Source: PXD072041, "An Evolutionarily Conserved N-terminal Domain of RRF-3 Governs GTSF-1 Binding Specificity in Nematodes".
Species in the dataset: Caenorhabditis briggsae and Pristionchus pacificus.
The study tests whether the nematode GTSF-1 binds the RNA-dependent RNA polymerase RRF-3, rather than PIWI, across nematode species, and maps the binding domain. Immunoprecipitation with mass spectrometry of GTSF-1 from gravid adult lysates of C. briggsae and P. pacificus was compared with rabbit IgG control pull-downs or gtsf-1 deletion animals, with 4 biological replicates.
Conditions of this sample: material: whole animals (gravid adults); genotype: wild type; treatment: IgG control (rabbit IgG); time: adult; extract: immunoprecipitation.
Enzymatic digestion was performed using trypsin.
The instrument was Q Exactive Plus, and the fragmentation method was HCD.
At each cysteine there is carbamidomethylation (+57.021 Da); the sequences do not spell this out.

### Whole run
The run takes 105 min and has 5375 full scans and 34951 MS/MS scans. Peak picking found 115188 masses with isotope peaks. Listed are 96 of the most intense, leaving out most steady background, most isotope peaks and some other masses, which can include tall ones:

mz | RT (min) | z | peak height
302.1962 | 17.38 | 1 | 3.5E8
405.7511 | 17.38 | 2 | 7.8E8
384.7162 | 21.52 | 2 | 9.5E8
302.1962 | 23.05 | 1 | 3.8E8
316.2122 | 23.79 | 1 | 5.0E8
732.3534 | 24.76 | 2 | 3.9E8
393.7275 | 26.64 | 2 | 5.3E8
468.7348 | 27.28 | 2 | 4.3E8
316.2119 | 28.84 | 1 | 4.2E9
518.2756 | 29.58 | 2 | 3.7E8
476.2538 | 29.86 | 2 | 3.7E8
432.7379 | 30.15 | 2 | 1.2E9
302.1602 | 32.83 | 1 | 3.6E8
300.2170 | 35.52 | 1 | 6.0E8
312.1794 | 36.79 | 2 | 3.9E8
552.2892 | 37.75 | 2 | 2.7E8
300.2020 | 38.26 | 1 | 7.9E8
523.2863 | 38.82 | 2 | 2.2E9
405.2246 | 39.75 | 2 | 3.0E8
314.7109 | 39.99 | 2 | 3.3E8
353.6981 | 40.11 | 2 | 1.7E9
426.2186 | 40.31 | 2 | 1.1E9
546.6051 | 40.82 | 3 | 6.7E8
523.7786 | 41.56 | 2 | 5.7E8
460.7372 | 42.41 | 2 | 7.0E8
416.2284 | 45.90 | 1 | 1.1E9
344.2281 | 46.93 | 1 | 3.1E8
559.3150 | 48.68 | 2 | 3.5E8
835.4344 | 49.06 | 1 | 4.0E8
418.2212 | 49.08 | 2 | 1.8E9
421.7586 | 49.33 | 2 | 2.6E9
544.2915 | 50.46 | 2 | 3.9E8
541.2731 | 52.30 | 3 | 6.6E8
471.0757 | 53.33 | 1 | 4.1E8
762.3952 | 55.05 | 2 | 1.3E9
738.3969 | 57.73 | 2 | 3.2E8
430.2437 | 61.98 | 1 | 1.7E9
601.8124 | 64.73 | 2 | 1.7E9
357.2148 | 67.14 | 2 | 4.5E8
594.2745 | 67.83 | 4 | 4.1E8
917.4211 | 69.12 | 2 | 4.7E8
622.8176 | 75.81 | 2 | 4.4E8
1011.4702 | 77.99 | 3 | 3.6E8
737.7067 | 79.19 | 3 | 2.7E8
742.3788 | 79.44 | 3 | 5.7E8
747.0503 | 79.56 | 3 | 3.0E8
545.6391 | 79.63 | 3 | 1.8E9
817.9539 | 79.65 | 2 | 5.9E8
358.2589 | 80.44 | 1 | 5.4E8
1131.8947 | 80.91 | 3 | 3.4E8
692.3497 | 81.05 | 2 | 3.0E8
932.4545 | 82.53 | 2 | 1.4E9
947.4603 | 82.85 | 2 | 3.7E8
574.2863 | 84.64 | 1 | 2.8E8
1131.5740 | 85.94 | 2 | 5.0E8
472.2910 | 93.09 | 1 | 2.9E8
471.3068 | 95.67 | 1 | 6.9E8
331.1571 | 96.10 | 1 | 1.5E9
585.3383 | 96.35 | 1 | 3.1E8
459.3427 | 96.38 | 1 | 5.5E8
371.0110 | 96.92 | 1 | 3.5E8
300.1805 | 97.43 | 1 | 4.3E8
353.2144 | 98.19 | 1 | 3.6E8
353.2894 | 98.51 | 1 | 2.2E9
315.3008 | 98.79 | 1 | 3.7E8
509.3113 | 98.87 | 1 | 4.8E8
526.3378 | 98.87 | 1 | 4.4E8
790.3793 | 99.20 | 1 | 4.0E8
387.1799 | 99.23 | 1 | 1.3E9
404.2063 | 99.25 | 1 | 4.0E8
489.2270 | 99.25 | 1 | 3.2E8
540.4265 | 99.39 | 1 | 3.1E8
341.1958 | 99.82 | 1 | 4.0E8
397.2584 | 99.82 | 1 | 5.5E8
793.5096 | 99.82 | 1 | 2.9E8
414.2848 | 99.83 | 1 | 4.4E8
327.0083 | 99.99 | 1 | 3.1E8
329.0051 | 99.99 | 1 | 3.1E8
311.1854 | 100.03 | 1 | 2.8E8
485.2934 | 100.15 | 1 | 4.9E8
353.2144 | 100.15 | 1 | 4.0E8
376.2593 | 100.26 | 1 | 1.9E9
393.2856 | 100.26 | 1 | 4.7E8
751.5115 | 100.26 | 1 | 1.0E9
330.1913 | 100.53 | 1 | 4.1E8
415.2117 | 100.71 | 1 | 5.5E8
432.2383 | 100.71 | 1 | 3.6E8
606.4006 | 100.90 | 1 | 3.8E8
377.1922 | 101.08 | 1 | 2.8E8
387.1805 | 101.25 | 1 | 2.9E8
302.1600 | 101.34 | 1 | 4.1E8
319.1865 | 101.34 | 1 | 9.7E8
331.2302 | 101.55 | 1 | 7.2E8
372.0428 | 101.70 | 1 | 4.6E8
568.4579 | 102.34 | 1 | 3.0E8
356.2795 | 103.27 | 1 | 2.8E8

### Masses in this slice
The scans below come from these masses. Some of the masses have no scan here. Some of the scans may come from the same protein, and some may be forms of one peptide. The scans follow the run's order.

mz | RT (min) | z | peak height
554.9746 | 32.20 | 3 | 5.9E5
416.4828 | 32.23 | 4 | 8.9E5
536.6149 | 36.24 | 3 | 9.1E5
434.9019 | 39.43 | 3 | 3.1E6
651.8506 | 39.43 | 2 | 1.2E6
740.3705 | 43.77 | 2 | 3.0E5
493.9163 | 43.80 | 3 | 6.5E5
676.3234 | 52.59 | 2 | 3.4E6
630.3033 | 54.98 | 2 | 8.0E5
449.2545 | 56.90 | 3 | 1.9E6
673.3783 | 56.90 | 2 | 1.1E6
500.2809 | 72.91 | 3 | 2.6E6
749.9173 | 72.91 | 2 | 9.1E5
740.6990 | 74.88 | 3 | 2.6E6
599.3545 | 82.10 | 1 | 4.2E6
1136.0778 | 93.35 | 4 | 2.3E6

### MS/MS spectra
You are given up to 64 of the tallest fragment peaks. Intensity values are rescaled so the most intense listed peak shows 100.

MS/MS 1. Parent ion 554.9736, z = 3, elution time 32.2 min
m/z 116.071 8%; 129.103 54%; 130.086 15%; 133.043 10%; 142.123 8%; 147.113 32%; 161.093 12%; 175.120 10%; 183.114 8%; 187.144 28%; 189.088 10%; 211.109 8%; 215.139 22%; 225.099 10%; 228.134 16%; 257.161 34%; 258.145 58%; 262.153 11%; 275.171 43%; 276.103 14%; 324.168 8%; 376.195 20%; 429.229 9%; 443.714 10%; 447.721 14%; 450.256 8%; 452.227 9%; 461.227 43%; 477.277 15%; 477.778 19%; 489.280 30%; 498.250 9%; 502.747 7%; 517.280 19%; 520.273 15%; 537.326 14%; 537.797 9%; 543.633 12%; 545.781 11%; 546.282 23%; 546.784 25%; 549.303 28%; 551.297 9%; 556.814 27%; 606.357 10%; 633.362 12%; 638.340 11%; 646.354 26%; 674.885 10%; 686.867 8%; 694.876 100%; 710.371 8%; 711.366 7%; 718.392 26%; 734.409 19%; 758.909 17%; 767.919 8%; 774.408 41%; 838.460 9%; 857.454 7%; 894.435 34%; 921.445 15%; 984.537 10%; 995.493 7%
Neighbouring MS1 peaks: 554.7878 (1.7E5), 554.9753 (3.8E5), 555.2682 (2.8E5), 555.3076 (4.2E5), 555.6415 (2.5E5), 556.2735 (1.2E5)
Peak labels:
m/z 129.103: y1-18
m/z 130.086: y1-17
m/z 147.113: y1
m/z 211.109: b2-17
m/z 228.134: b2
m/z 257.161: y2-18
m/z 258.145: y2-17
m/z 275.171: y2
m/z 324.168: internal-SHV
m/z 450.256: y11(3+)
m/z 452.227: b4
m/z 517.280: y13(3+)
m/z 549.303: p-17(3+)
m/z 551.297: b5
m/z 556.814: y9(2+)
m/z 606.357: y10(2+)
m/z 674.885: y11(2+)
m/z 694.876: b12(2+)
m/z 718.392: y12(2+)
m/z 758.909: b13(2+)
m/z 984.537: y8
Top candidate: LNSHVKPRPPFDQK, almost certain, 99%
From: NADPH--cytochrome P450 reductase (WBGene00205847, A0A2A6BPH5, Pristionchus pacificus)

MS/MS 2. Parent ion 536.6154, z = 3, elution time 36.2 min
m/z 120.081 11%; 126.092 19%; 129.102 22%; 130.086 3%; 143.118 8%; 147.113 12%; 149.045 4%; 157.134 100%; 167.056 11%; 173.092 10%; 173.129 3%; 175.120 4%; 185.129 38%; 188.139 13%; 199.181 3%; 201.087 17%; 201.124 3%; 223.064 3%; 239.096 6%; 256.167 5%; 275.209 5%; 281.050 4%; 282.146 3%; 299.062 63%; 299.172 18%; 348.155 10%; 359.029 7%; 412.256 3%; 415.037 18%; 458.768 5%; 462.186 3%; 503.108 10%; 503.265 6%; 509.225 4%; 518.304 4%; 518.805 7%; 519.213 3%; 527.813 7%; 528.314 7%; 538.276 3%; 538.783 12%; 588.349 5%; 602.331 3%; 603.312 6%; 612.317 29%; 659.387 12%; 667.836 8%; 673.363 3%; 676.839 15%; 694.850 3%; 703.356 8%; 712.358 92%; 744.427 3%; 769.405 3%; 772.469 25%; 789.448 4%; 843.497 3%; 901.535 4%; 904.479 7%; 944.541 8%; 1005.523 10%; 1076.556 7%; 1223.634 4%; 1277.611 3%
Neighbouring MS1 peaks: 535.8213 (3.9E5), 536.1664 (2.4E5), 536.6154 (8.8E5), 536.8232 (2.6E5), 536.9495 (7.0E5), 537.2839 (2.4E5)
Peak labels:
m/z 120.081: imm F
m/z 129.102: y1-18
m/z 130.086: y1-17
m/z 147.113: y1
m/z 157.134: a2
m/z 173.092: internal-AT
m/z 185.129: b2
m/z 201.087: internal-AE
m/z 256.167: b3
m/z 275.209: y2
m/z 348.155: internal-AEF
m/z 503.265: y8(2+)
m/z 538.783: y9(2+)
m/z 603.312: b6
m/z 612.317: y10(2+)
m/z 667.836: y11-18(2+)
m/z 676.839: y11(2+)
m/z 703.356: y12-18(2+)
m/z 712.358: y12(2+)
m/z 789.448: y6
m/z 904.479: y7
m/z 1005.523: y8
m/z 1076.556: y9
m/z 1223.634: y10
Top candidate: AIAEFATDEEQKKK, almost certain, 99%
From: NADPH--cytochrome P450 reductase (WBGene00205847, A0A2A6BPH5, Pristionchus pacificus)

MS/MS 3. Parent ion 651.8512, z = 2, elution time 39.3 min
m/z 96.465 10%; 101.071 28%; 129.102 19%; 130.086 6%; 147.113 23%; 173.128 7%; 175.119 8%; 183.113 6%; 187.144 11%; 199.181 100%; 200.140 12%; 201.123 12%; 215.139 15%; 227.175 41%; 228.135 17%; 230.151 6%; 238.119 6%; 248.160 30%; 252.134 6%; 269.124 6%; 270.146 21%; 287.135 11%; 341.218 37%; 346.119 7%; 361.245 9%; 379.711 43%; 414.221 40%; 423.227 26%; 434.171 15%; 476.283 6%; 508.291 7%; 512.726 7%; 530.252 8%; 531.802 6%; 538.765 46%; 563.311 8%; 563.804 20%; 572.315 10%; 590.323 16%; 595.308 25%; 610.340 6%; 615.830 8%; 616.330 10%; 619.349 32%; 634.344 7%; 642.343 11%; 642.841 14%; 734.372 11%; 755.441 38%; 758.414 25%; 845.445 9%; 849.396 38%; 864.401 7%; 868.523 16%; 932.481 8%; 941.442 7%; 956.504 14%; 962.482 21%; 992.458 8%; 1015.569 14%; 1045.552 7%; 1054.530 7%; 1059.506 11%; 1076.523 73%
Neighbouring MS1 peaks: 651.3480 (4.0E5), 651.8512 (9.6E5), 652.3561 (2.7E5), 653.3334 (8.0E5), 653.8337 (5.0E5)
Peak labels:
m/z 129.102: y1-18
m/z 130.086: y1-17
m/z 147.113: y1
m/z 199.181: a2
m/z 200.140: internal-IN-28
m/z 227.175: b2
m/z 228.135: internal-IN
m/z 341.218: b3
m/z 476.283: y4
m/z 530.252: y9-17(2+)
m/z 538.765: y9(2+)
m/z 595.308: y10(2+)
m/z 642.841: p-18(2+)
m/z 734.372: y6
m/z 849.396: y7
m/z 962.482: y8
m/z 1076.523: y9
Top candidate: LINLDEESNKK, almost certain, 99%
From: NADPH--cytochrome P450 reductase (WBGene00205847, A0A2A6BPH5, Pristionchus pacificus)

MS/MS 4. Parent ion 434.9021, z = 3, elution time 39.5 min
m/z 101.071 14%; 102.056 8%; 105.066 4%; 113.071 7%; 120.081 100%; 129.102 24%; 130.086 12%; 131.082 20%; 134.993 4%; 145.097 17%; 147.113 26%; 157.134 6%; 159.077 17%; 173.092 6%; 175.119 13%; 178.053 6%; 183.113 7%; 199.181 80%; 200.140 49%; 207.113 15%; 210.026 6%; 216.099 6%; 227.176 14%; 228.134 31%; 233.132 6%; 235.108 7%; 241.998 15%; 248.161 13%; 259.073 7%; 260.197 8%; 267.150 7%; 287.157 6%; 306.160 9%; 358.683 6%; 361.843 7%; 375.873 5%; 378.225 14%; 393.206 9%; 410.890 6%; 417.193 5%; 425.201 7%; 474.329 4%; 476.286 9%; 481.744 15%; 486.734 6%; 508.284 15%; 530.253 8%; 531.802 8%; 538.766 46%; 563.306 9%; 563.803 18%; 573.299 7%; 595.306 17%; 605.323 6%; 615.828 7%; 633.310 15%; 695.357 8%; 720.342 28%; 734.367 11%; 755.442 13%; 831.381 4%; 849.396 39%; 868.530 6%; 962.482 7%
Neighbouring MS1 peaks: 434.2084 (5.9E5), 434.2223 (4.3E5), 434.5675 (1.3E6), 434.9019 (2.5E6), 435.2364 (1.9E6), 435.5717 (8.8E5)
Same neutral mass as scan 3, in a different charge state and at about the same time. Shared peaks include scan 3's b2, y1, y4, y6, y7, y8, y9(2+) and y10(2+).
Peak labels:
m/z 102.056: imm E
m/z 129.102: y1-18
m/z 130.086: y1-17
m/z 147.113: y1
m/z 199.181: a2
m/z 227.176: b2
m/z 358.683: y6-18(2+)
m/z 425.201: y7(2+)
m/z 476.286: y4
m/z 481.744: y8(2+)
m/z 530.253: y9-17(2+)
m/z 538.766: y9(2+)
m/z 595.306: y10(2+)
m/z 605.323: y5
m/z 734.367: y6
m/z 831.381: y7-18
m/z 849.396: y7
m/z 962.482: y8
Top candidate: LINLDEESNKK, almost certain, 99%
From: NADPH--cytochrome P450 reductase (WBGene00205847, A0A2A6BPH5, Pristionchus pacificus)

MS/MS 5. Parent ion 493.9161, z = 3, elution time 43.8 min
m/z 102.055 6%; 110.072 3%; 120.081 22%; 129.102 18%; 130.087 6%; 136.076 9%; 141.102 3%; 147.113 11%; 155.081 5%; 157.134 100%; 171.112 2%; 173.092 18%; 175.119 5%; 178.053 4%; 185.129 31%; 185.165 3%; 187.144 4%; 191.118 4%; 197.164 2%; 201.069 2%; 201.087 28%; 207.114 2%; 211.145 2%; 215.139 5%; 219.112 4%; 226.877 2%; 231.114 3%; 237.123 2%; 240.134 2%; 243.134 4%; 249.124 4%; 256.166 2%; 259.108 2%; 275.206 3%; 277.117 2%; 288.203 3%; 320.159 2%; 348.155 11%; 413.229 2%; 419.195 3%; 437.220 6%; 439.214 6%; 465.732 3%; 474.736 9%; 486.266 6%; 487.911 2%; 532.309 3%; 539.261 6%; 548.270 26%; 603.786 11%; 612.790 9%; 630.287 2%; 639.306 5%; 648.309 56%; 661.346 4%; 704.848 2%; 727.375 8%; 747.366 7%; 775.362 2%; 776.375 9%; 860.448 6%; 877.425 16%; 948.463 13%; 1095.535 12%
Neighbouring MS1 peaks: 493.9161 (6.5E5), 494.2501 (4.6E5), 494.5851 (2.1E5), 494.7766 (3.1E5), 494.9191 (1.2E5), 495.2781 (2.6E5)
Relative to scan 2, this peptide measures about 128.10 Da lighter. The peaks in common include that scan's b2, b3, y1 and y2. Moved by the same mass, divided by the ion's charge: that scan's y6 to 661.346 (y5 here), y7 to 776.375 (y6 here), y8 to 877.425 (y7 here), y8(2+) to 439.214 (y7(2+) here), y9 to 948.463 (y8 here).
Peak labels:
m/z 102.055: imm E
m/z 120.081: imm F
m/z 129.102: y1-18
m/z 130.087: y1-17
m/z 147.113: y1
m/z 155.081: internal-AT-18
m/z 157.134: a2
m/z 173.092: internal-AT
m/z 185.129: b2
m/z 191.118: internal-FA-28
m/z 201.087: internal-AE
m/z 219.112: internal-FA
m/z 249.124: internal-EF-28
m/z 256.166: b3
m/z 259.108: internal-EF-18
m/z 275.206: y2
m/z 277.117: internal-EF
m/z 320.159: internal-FAT
m/z 348.155: internal-AEF
m/z 419.195: internal-AEFA
m/z 439.214: y7(2+)
m/z 465.732: y8-18(2+)
m/z 474.736: y8(2+)
m/z 487.911: p-18(3+)
m/z 532.309: y4
m/z 539.261: y9-18(2+)
m/z 548.270: y9(2+)
m/z 603.786: y10-18(2+)
m/z 612.790: y10(2+)
m/z 639.306: y11-18(2+)
m/z 648.309: y11(2+)
m/z 661.346: y5
m/z 704.848: y12(2+)
m/z 776.375: y6
m/z 877.425: y7
m/z 948.463: y8
m/z 1095.535: y9
Top candidate: AIAEFATDEEQKK, almost certain, 99%
From: NADPH--cytochrome P450 reductase (WBGene00205847, A0A2A6BPH5, Pristionchus pacificus)

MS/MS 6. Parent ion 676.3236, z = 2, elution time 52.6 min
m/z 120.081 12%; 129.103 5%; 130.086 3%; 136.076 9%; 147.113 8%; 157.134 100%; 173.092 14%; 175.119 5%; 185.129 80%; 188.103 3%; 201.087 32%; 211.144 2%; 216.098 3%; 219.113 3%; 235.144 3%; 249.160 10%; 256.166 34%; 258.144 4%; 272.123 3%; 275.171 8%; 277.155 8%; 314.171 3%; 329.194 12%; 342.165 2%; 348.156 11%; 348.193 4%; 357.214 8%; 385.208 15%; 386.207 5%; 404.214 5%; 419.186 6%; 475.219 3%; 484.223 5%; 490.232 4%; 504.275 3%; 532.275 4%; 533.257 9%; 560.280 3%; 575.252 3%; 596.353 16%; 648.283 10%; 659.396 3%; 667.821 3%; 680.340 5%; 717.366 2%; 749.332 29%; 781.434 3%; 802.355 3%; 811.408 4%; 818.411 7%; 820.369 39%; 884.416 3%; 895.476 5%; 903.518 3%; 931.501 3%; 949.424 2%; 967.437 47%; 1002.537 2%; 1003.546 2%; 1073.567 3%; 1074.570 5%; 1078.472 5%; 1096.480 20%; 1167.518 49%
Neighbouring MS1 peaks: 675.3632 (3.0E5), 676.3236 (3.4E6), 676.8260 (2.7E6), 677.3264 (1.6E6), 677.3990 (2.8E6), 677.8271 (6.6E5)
Relative to scan 5, the neutral mass is about 128.09 Da lighter. Recurring here: scan 5's b2, b3 and y1. Shifted by that mass: that scan's y4 to 404.214 (y3 here), y5 to 533.257 (y4 here), y6 to 648.283 (y5 here), y7 to 749.332 (y6 here), y8 to 820.369 (y7 here).
Peak labels:
m/z 120.081: imm F
m/z 129.103: y1-18
m/z 130.086: y1-17
m/z 147.113: y1
m/z 157.134: a2
m/z 173.092: internal-AT
m/z 185.129: b2
m/z 201.087: internal-AE
m/z 219.113: internal-FA
m/z 256.166: b3
m/z 258.144: y2-17
m/z 275.171: y2
m/z 314.171: internal-IAE
m/z 348.156: internal-AEF
m/z 357.214: a4
m/z 385.208: b4
m/z 386.207: y3-18
m/z 404.214: y3
m/z 475.219: y8-18(2+)
m/z 484.223: y8(2+)
m/z 532.275: b5
m/z 533.257: y4
m/z 575.252: y10-18(2+)
m/z 648.283: y5
m/z 749.332: y6
m/z 802.355: y7-18
m/z 820.369: y7
m/z 949.424: y8-18
m/z 967.437: y8
m/z 1078.472: y9-18
m/z 1096.480: y9
m/z 1167.518: y10
Top candidate: AIAEFATDEEQK, almost certain, 99%
From: NADPH--cytochrome P450 reductase (WBGene00205847, A0A2A6BPH5, Pristionchus pacificus)

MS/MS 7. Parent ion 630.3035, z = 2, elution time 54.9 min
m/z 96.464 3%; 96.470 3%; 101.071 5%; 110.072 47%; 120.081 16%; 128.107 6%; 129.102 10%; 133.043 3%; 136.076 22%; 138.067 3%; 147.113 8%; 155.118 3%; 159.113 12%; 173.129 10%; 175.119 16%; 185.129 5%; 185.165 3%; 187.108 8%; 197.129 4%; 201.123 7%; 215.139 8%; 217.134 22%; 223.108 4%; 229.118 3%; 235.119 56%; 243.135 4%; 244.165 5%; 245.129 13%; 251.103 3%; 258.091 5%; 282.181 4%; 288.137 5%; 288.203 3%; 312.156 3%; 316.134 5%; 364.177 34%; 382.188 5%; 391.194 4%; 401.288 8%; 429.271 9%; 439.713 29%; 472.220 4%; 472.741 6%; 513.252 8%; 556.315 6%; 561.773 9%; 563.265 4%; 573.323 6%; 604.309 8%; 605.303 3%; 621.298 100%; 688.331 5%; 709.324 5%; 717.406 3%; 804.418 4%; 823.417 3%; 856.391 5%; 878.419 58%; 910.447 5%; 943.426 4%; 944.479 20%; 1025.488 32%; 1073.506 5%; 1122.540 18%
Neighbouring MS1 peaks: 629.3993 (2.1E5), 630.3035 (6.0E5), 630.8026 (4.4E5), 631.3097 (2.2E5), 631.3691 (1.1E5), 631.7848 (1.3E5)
Peak labels:
m/z 110.072: imm H
m/z 120.081: imm F
m/z 133.043: imm C(cam)
m/z 175.119: y1
m/z 217.134: internal-PF-28
m/z 235.119: b2
m/z 245.129: internal-PF
m/z 258.091: internal-PC
m/z 364.177: b3-18
m/z 382.188: b3
m/z 439.713: y7(2+)
m/z 513.252: y8(2+)
m/z 561.773: y9(2+)
m/z 604.309: y5-17
m/z 621.298: p-18(2+)
m/z 878.419: y7
m/z 1025.488: y8
m/z 1122.540: y9
Top candidate: HPFPCPTTFR, more likely than not, 80%
From: NADPH--cytochrome P450 reductase (WBGene00205847, A0A2A6BPH5, Pristionchus pacificus), if the peptide is right

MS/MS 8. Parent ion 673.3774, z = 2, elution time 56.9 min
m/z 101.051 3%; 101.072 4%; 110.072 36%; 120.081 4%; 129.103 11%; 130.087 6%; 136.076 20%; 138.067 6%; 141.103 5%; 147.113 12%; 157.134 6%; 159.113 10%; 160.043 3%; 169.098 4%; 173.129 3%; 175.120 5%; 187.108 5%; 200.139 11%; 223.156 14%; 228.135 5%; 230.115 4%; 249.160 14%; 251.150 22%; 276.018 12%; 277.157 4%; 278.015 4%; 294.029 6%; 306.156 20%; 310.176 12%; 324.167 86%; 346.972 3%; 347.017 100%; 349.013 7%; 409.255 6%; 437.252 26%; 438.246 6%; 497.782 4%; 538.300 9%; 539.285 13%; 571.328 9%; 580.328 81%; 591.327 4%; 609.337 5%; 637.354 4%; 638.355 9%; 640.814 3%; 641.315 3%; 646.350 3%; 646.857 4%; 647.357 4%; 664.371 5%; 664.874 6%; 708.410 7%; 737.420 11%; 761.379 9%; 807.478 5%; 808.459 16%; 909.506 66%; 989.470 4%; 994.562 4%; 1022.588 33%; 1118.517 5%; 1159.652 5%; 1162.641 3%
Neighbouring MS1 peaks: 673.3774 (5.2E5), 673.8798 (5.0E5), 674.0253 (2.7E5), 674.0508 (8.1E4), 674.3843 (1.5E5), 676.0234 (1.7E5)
Peak labels:
m/z 101.072: imm Q
m/z 110.072: imm H
m/z 129.103: y1-18
m/z 130.087: y1-17
m/z 136.076: imm Y
m/z 147.113: y1
m/z 159.113: a2
m/z 169.098: b2-18
m/z 187.108: b2
m/z 223.156: internal-HI-28
m/z 230.115: internal-TQ
m/z 251.150: internal-HI
m/z 306.156: b3-18
m/z 310.176: y2
m/z 324.167: b3
m/z 409.255: a4
m/z 437.252: b4
m/z 538.300: b5
m/z 539.285: y4
m/z 571.328: y10-18(2+)
m/z 580.328: y10(2+)
m/z 591.327: b6-18
m/z 609.337: b6
m/z 638.355: y5
m/z 664.371: p-18(2+)
m/z 664.874: p-18(2+) isotope
m/z 708.410: b7
m/z 737.420: y6
m/z 807.478: b8
m/z 808.459: y7
m/z 909.506: y8
m/z 1022.588: y9
m/z 1159.652: y10
Top candidate: SVHITAVVTQYK, almost certain, 99%
From: NADPH--cytochrome P450 reductase (WBGene00205847, A0A2A6BPH5, Pristionchus pacificus)

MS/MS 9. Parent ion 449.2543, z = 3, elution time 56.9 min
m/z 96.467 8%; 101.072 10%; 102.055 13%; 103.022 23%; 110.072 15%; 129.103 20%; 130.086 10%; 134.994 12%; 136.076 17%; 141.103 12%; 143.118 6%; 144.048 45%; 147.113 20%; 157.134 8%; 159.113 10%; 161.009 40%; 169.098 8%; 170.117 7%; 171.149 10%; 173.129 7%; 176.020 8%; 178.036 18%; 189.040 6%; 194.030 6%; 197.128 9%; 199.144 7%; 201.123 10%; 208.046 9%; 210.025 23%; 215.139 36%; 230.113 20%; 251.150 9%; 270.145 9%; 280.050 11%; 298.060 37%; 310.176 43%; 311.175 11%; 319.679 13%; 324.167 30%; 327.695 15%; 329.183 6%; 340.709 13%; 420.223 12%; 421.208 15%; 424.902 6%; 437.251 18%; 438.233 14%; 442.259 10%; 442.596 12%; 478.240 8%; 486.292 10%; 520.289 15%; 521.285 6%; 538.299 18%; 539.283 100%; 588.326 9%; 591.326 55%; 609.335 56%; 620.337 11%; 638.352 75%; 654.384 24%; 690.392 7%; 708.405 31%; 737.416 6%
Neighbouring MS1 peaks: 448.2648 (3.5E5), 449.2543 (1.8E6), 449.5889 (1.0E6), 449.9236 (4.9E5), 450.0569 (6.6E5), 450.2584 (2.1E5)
The same neutral mass as scan 8, in a different charge state and at about the same time. The peaks in common include scan 8's b5, b6, b7, y1, y2, y4, y5 and y6.
Peak labels:
m/z 101.072: imm Q
m/z 110.072: imm H
m/z 129.103: y1-18
m/z 130.086: y1-17
m/z 136.076: imm Y
m/z 147.113: y1
m/z 159.113: a2
m/z 169.098: b2-18
m/z 171.149: internal-VV-28
m/z 173.129: internal-VT-28
m/z 197.128: internal-IT-18
m/z 199.144: internal-VV
m/z 201.123: internal-VT
m/z 215.139: internal-IT
m/z 230.113: internal-TQ
m/z 251.150: internal-HI
m/z 270.145: y4(2+)
m/z 310.176: y2
m/z 319.679: y5(2+)
m/z 324.167: b3
m/z 329.183: internal-VTQ
m/z 420.223: y3-18
m/z 421.208: y3-17
m/z 437.251: b4
m/z 438.233: y3
m/z 520.289: b5-18
m/z 538.299: b5
m/z 539.283: y4
m/z 591.326: b6-18
m/z 609.335: b6
m/z 620.337: y5-18
m/z 638.352: y5
m/z 690.392: b7-18
m/z 708.405: b7
m/z 737.416: y6
Top candidate: SVHITAVVTQYK, almost certain, 99%
From: NADPH--cytochrome P450 reductase (WBGene00205847, A0A2A6BPH5, Pristionchus pacificus)

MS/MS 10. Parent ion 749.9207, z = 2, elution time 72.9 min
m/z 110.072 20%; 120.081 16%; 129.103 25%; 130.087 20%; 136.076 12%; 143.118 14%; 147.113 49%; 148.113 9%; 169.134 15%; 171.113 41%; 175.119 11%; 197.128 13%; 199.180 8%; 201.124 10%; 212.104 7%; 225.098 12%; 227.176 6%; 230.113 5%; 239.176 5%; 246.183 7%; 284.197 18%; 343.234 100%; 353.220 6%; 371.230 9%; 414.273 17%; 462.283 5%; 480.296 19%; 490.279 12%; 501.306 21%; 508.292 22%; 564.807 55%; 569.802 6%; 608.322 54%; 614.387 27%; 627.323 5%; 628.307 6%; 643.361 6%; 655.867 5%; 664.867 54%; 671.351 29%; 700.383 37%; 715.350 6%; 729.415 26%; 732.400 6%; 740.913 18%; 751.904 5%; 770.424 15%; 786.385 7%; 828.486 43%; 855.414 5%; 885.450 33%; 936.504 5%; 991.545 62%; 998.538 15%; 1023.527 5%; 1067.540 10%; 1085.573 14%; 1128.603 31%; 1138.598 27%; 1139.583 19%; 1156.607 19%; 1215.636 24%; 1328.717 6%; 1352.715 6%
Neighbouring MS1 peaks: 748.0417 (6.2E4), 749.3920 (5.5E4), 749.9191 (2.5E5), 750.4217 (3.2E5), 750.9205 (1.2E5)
Peak labels:
m/z 110.072: imm H
m/z 129.103: y1-18
m/z 130.087: y1-17
m/z 136.076: imm Y
m/z 143.118: a2
m/z 147.113: y1
m/z 169.134: internal-PV-28
m/z 171.113: b2
m/z 197.128: internal-PV
m/z 201.124: internal-LS
m/z 225.098: internal-SH
m/z 246.183: y2
m/z 284.197: b3
m/z 343.234: y3
m/z 353.220: b4-18
m/z 371.230: b4
m/z 414.273: y4
m/z 480.296: a5
m/z 490.279: b5-18
m/z 501.306: y5
m/z 508.292: b5
m/z 564.807: y10(2+)
m/z 569.802: b11-18(2+)
m/z 608.322: y11(2+)
m/z 614.387: y6
m/z 627.323: b12(2+)
m/z 643.361: a6
m/z 655.867: y12-18(2+)
m/z 664.867: y12(2+)
m/z 671.351: b6
m/z 700.383: y13(2+)
m/z 729.415: y7
m/z 740.913: p-18(2+)
m/z 770.424: b7
m/z 828.486: y8
m/z 885.450: b8
m/z 991.545: y9
m/z 998.538: b9
m/z 1067.540: b10-18
m/z 1085.573: b10
m/z 1128.603: y10
m/z 1138.598: b11-18
m/z 1156.607: b11
m/z 1215.636: y11
m/z 1328.717: y12
m/z 1352.715: b13
Top candidate: VALSHYVDISAPVK, almost certain, 99%
From: NADPH--cytochrome P450 reductase (WBGene00205847, A0A2A6BPH5, Pristionchus pacificus)

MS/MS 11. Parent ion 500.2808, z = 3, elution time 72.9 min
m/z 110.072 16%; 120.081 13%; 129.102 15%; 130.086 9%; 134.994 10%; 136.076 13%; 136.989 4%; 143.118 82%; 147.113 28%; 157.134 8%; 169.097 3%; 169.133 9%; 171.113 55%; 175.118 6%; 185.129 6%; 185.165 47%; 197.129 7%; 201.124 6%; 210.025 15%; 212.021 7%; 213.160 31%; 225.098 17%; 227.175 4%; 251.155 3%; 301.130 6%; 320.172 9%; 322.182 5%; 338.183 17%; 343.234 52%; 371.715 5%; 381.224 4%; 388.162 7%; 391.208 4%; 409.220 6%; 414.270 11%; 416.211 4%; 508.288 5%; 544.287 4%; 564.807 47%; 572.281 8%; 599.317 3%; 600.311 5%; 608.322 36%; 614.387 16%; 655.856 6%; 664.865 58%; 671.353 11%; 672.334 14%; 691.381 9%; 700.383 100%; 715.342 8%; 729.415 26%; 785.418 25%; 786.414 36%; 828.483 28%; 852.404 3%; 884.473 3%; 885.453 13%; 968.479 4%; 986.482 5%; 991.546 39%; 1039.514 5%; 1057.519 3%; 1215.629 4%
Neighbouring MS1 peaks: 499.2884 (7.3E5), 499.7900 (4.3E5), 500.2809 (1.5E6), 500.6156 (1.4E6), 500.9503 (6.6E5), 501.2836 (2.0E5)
The same neutral mass as scan 10, at another charge and at about the same time. The peaks in common include scan 10's y7, y8, y9, y10(2+), y11, y11(2+), y12(2+) and y13(2+).
Peak labels:
m/z 110.072: imm H
m/z 129.102: y1-18
m/z 130.086: y1-17
m/z 136.076: imm Y
m/z 143.118: a2
m/z 147.113: y1
m/z 157.134: internal-AL-28
m/z 169.097: internal-AP
m/z 169.133: internal-PV-28
m/z 171.113: b2
m/z 185.129: internal-AL
m/z 197.129: internal-PV
m/z 201.124: internal-LS
m/z 225.098: internal-SH
m/z 251.155: y5(2+)
m/z 301.130: internal-HY
m/z 320.172: internal-LSH-18
m/z 338.183: internal-LSH
m/z 343.234: y3
m/z 388.162: internal-SHY
m/z 409.220: internal-ALSH
m/z 414.270: y4
m/z 508.288: b5
m/z 564.807: y10(2+)
m/z 599.317: y11-18(2+)
m/z 608.322: y11(2+)
m/z 614.387: y6
m/z 655.856: y12-18(2+)
m/z 664.865: y12(2+)
m/z 671.353: b6
m/z 691.381: y13-18(2+)
m/z 700.383: y13(2+)
m/z 729.415: y7
m/z 828.483: y8
m/z 885.453: b8
m/z 991.546: y9
m/z 1215.629: y11
Top candidate: VALSHYVDISAPVK, almost certain, 99%
From: NADPH--cytochrome P450 reductase (WBGene00205847, A0A2A6BPH5, Pristionchus pacificus)

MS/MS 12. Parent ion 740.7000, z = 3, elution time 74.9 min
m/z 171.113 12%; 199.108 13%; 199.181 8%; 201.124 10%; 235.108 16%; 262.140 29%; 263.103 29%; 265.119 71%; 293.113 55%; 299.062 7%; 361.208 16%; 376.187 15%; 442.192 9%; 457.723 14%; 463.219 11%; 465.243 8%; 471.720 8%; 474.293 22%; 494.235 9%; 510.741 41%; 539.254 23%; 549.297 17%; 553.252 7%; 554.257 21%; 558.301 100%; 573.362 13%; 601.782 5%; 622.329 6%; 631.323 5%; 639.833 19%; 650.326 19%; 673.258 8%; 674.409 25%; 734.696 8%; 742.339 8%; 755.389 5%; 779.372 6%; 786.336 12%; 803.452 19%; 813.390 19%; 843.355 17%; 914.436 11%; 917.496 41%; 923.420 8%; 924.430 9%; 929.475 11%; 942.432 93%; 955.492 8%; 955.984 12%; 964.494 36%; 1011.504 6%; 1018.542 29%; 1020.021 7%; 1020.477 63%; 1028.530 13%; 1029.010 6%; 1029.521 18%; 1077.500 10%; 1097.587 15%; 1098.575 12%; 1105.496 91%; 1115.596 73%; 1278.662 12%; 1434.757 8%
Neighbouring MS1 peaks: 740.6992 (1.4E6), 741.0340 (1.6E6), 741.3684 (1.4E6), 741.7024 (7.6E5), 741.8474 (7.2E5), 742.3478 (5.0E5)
Peak labels:
m/z 171.113: internal-LG
m/z 199.108: internal-PT
m/z 201.124: internal-TV
m/z 262.140: y2
m/z 265.119: a2
m/z 293.113: b2
m/z 361.208: y3
m/z 442.192: internal-PTNE
m/z 471.720: b9(2+)
m/z 474.293: y4
m/z 549.297: y10-18(2+)
m/z 553.252: b10(2+)
m/z 558.301: y10(2+)
m/z 573.362: y5
m/z 601.782: b11(2+)
m/z 631.323: y11-17(2+)
m/z 639.833: y11(2+)
m/z 673.258: b6
m/z 674.409: y6
m/z 734.696: p-18(3+)
m/z 786.336: b7
m/z 803.452: y7
m/z 914.436: a9
m/z 917.496: y8
m/z 924.430: b9-18
m/z 942.432: b9
m/z 955.492: y18-18(2+)
m/z 955.984: y18-17(2+)
m/z 964.494: y18(2+)
m/z 1018.542: y9
m/z 1029.010: y19(2+)
m/z 1077.500: a10
m/z 1097.587: y10-18
m/z 1098.575: y10-17
m/z 1105.496: b10
m/z 1115.596: y10
m/z 1278.662: y11
m/z 1434.757: y13
Top candidate: YEAGDHLGVYPTNETVLVDK, almost certain, 99%
From: NADPH--cytochrome P450 reductase (WBGene00205847, A0A2A6BPH5, Pristionchus pacificus)

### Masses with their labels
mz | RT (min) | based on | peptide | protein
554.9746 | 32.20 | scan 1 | LNSHVKPRPPFDQK | NADPH--cytochrome P450 reductase (A0A2A6BPH5)
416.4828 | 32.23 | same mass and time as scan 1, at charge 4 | LNSHVKPRPPFDQK | NADPH--cytochrome P450 reductase (A0A2A6BPH5)
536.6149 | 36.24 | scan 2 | AIAEFATDEEQKKK | NADPH--cytochrome P450 reductase (A0A2A6BPH5)
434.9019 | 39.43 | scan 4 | LINLDEESNKK | NADPH--cytochrome P450 reductase (A0A2A6BPH5)
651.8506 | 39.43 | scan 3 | LINLDEESNKK | NADPH--cytochrome P450 reductase (A0A2A6BPH5)
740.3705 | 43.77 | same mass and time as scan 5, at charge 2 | AIAEFATDEEQKK | NADPH--cytochrome P450 reductase (A0A2A6BPH5)
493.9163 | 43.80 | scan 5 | AIAEFATDEEQKK | NADPH--cytochrome P450 reductase (A0A2A6BPH5)
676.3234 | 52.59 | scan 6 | AIAEFATDEEQK | NADPH--cytochrome P450 reductase (A0A2A6BPH5)
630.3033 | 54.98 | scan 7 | HPFPCPTTFR (uncertain) | NADPH--cytochrome P450 reductase (A0A2A6BPH5), if the peptide is right
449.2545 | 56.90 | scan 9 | SVHITAVVTQYK | NADPH--cytochrome P450 reductase (A0A2A6BPH5)
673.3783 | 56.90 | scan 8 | SVHITAVVTQYK | NADPH--cytochrome P450 reductase (A0A2A6BPH5)
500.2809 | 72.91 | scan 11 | VALSHYVDISAPVK | NADPH--cytochrome P450 reductase (A0A2A6BPH5)
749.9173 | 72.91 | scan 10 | VALSHYVDISAPVK | NADPH--cytochrome P450 reductase (A0A2A6BPH5)
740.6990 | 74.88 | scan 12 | YEAGDHLGVYPTNETVLVDK | NADPH--cytochrome P450 reductase (A0A2A6BPH5)
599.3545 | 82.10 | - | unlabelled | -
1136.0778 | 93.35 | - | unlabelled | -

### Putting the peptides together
- Scans 1, 2, 3, 4, 5, 6, 8, 9, 10, 11 and 12: 8 peptides of NADPH--cytochrome P450 reductase (WBGene00205847, A0A2A6BPH5, Pristionchus pacificus). These scans cover residues 261-274, 310-329, 344-354, 365-378, 384-397 and 464-475 of its 665 residues. Scan 7 may belong here too.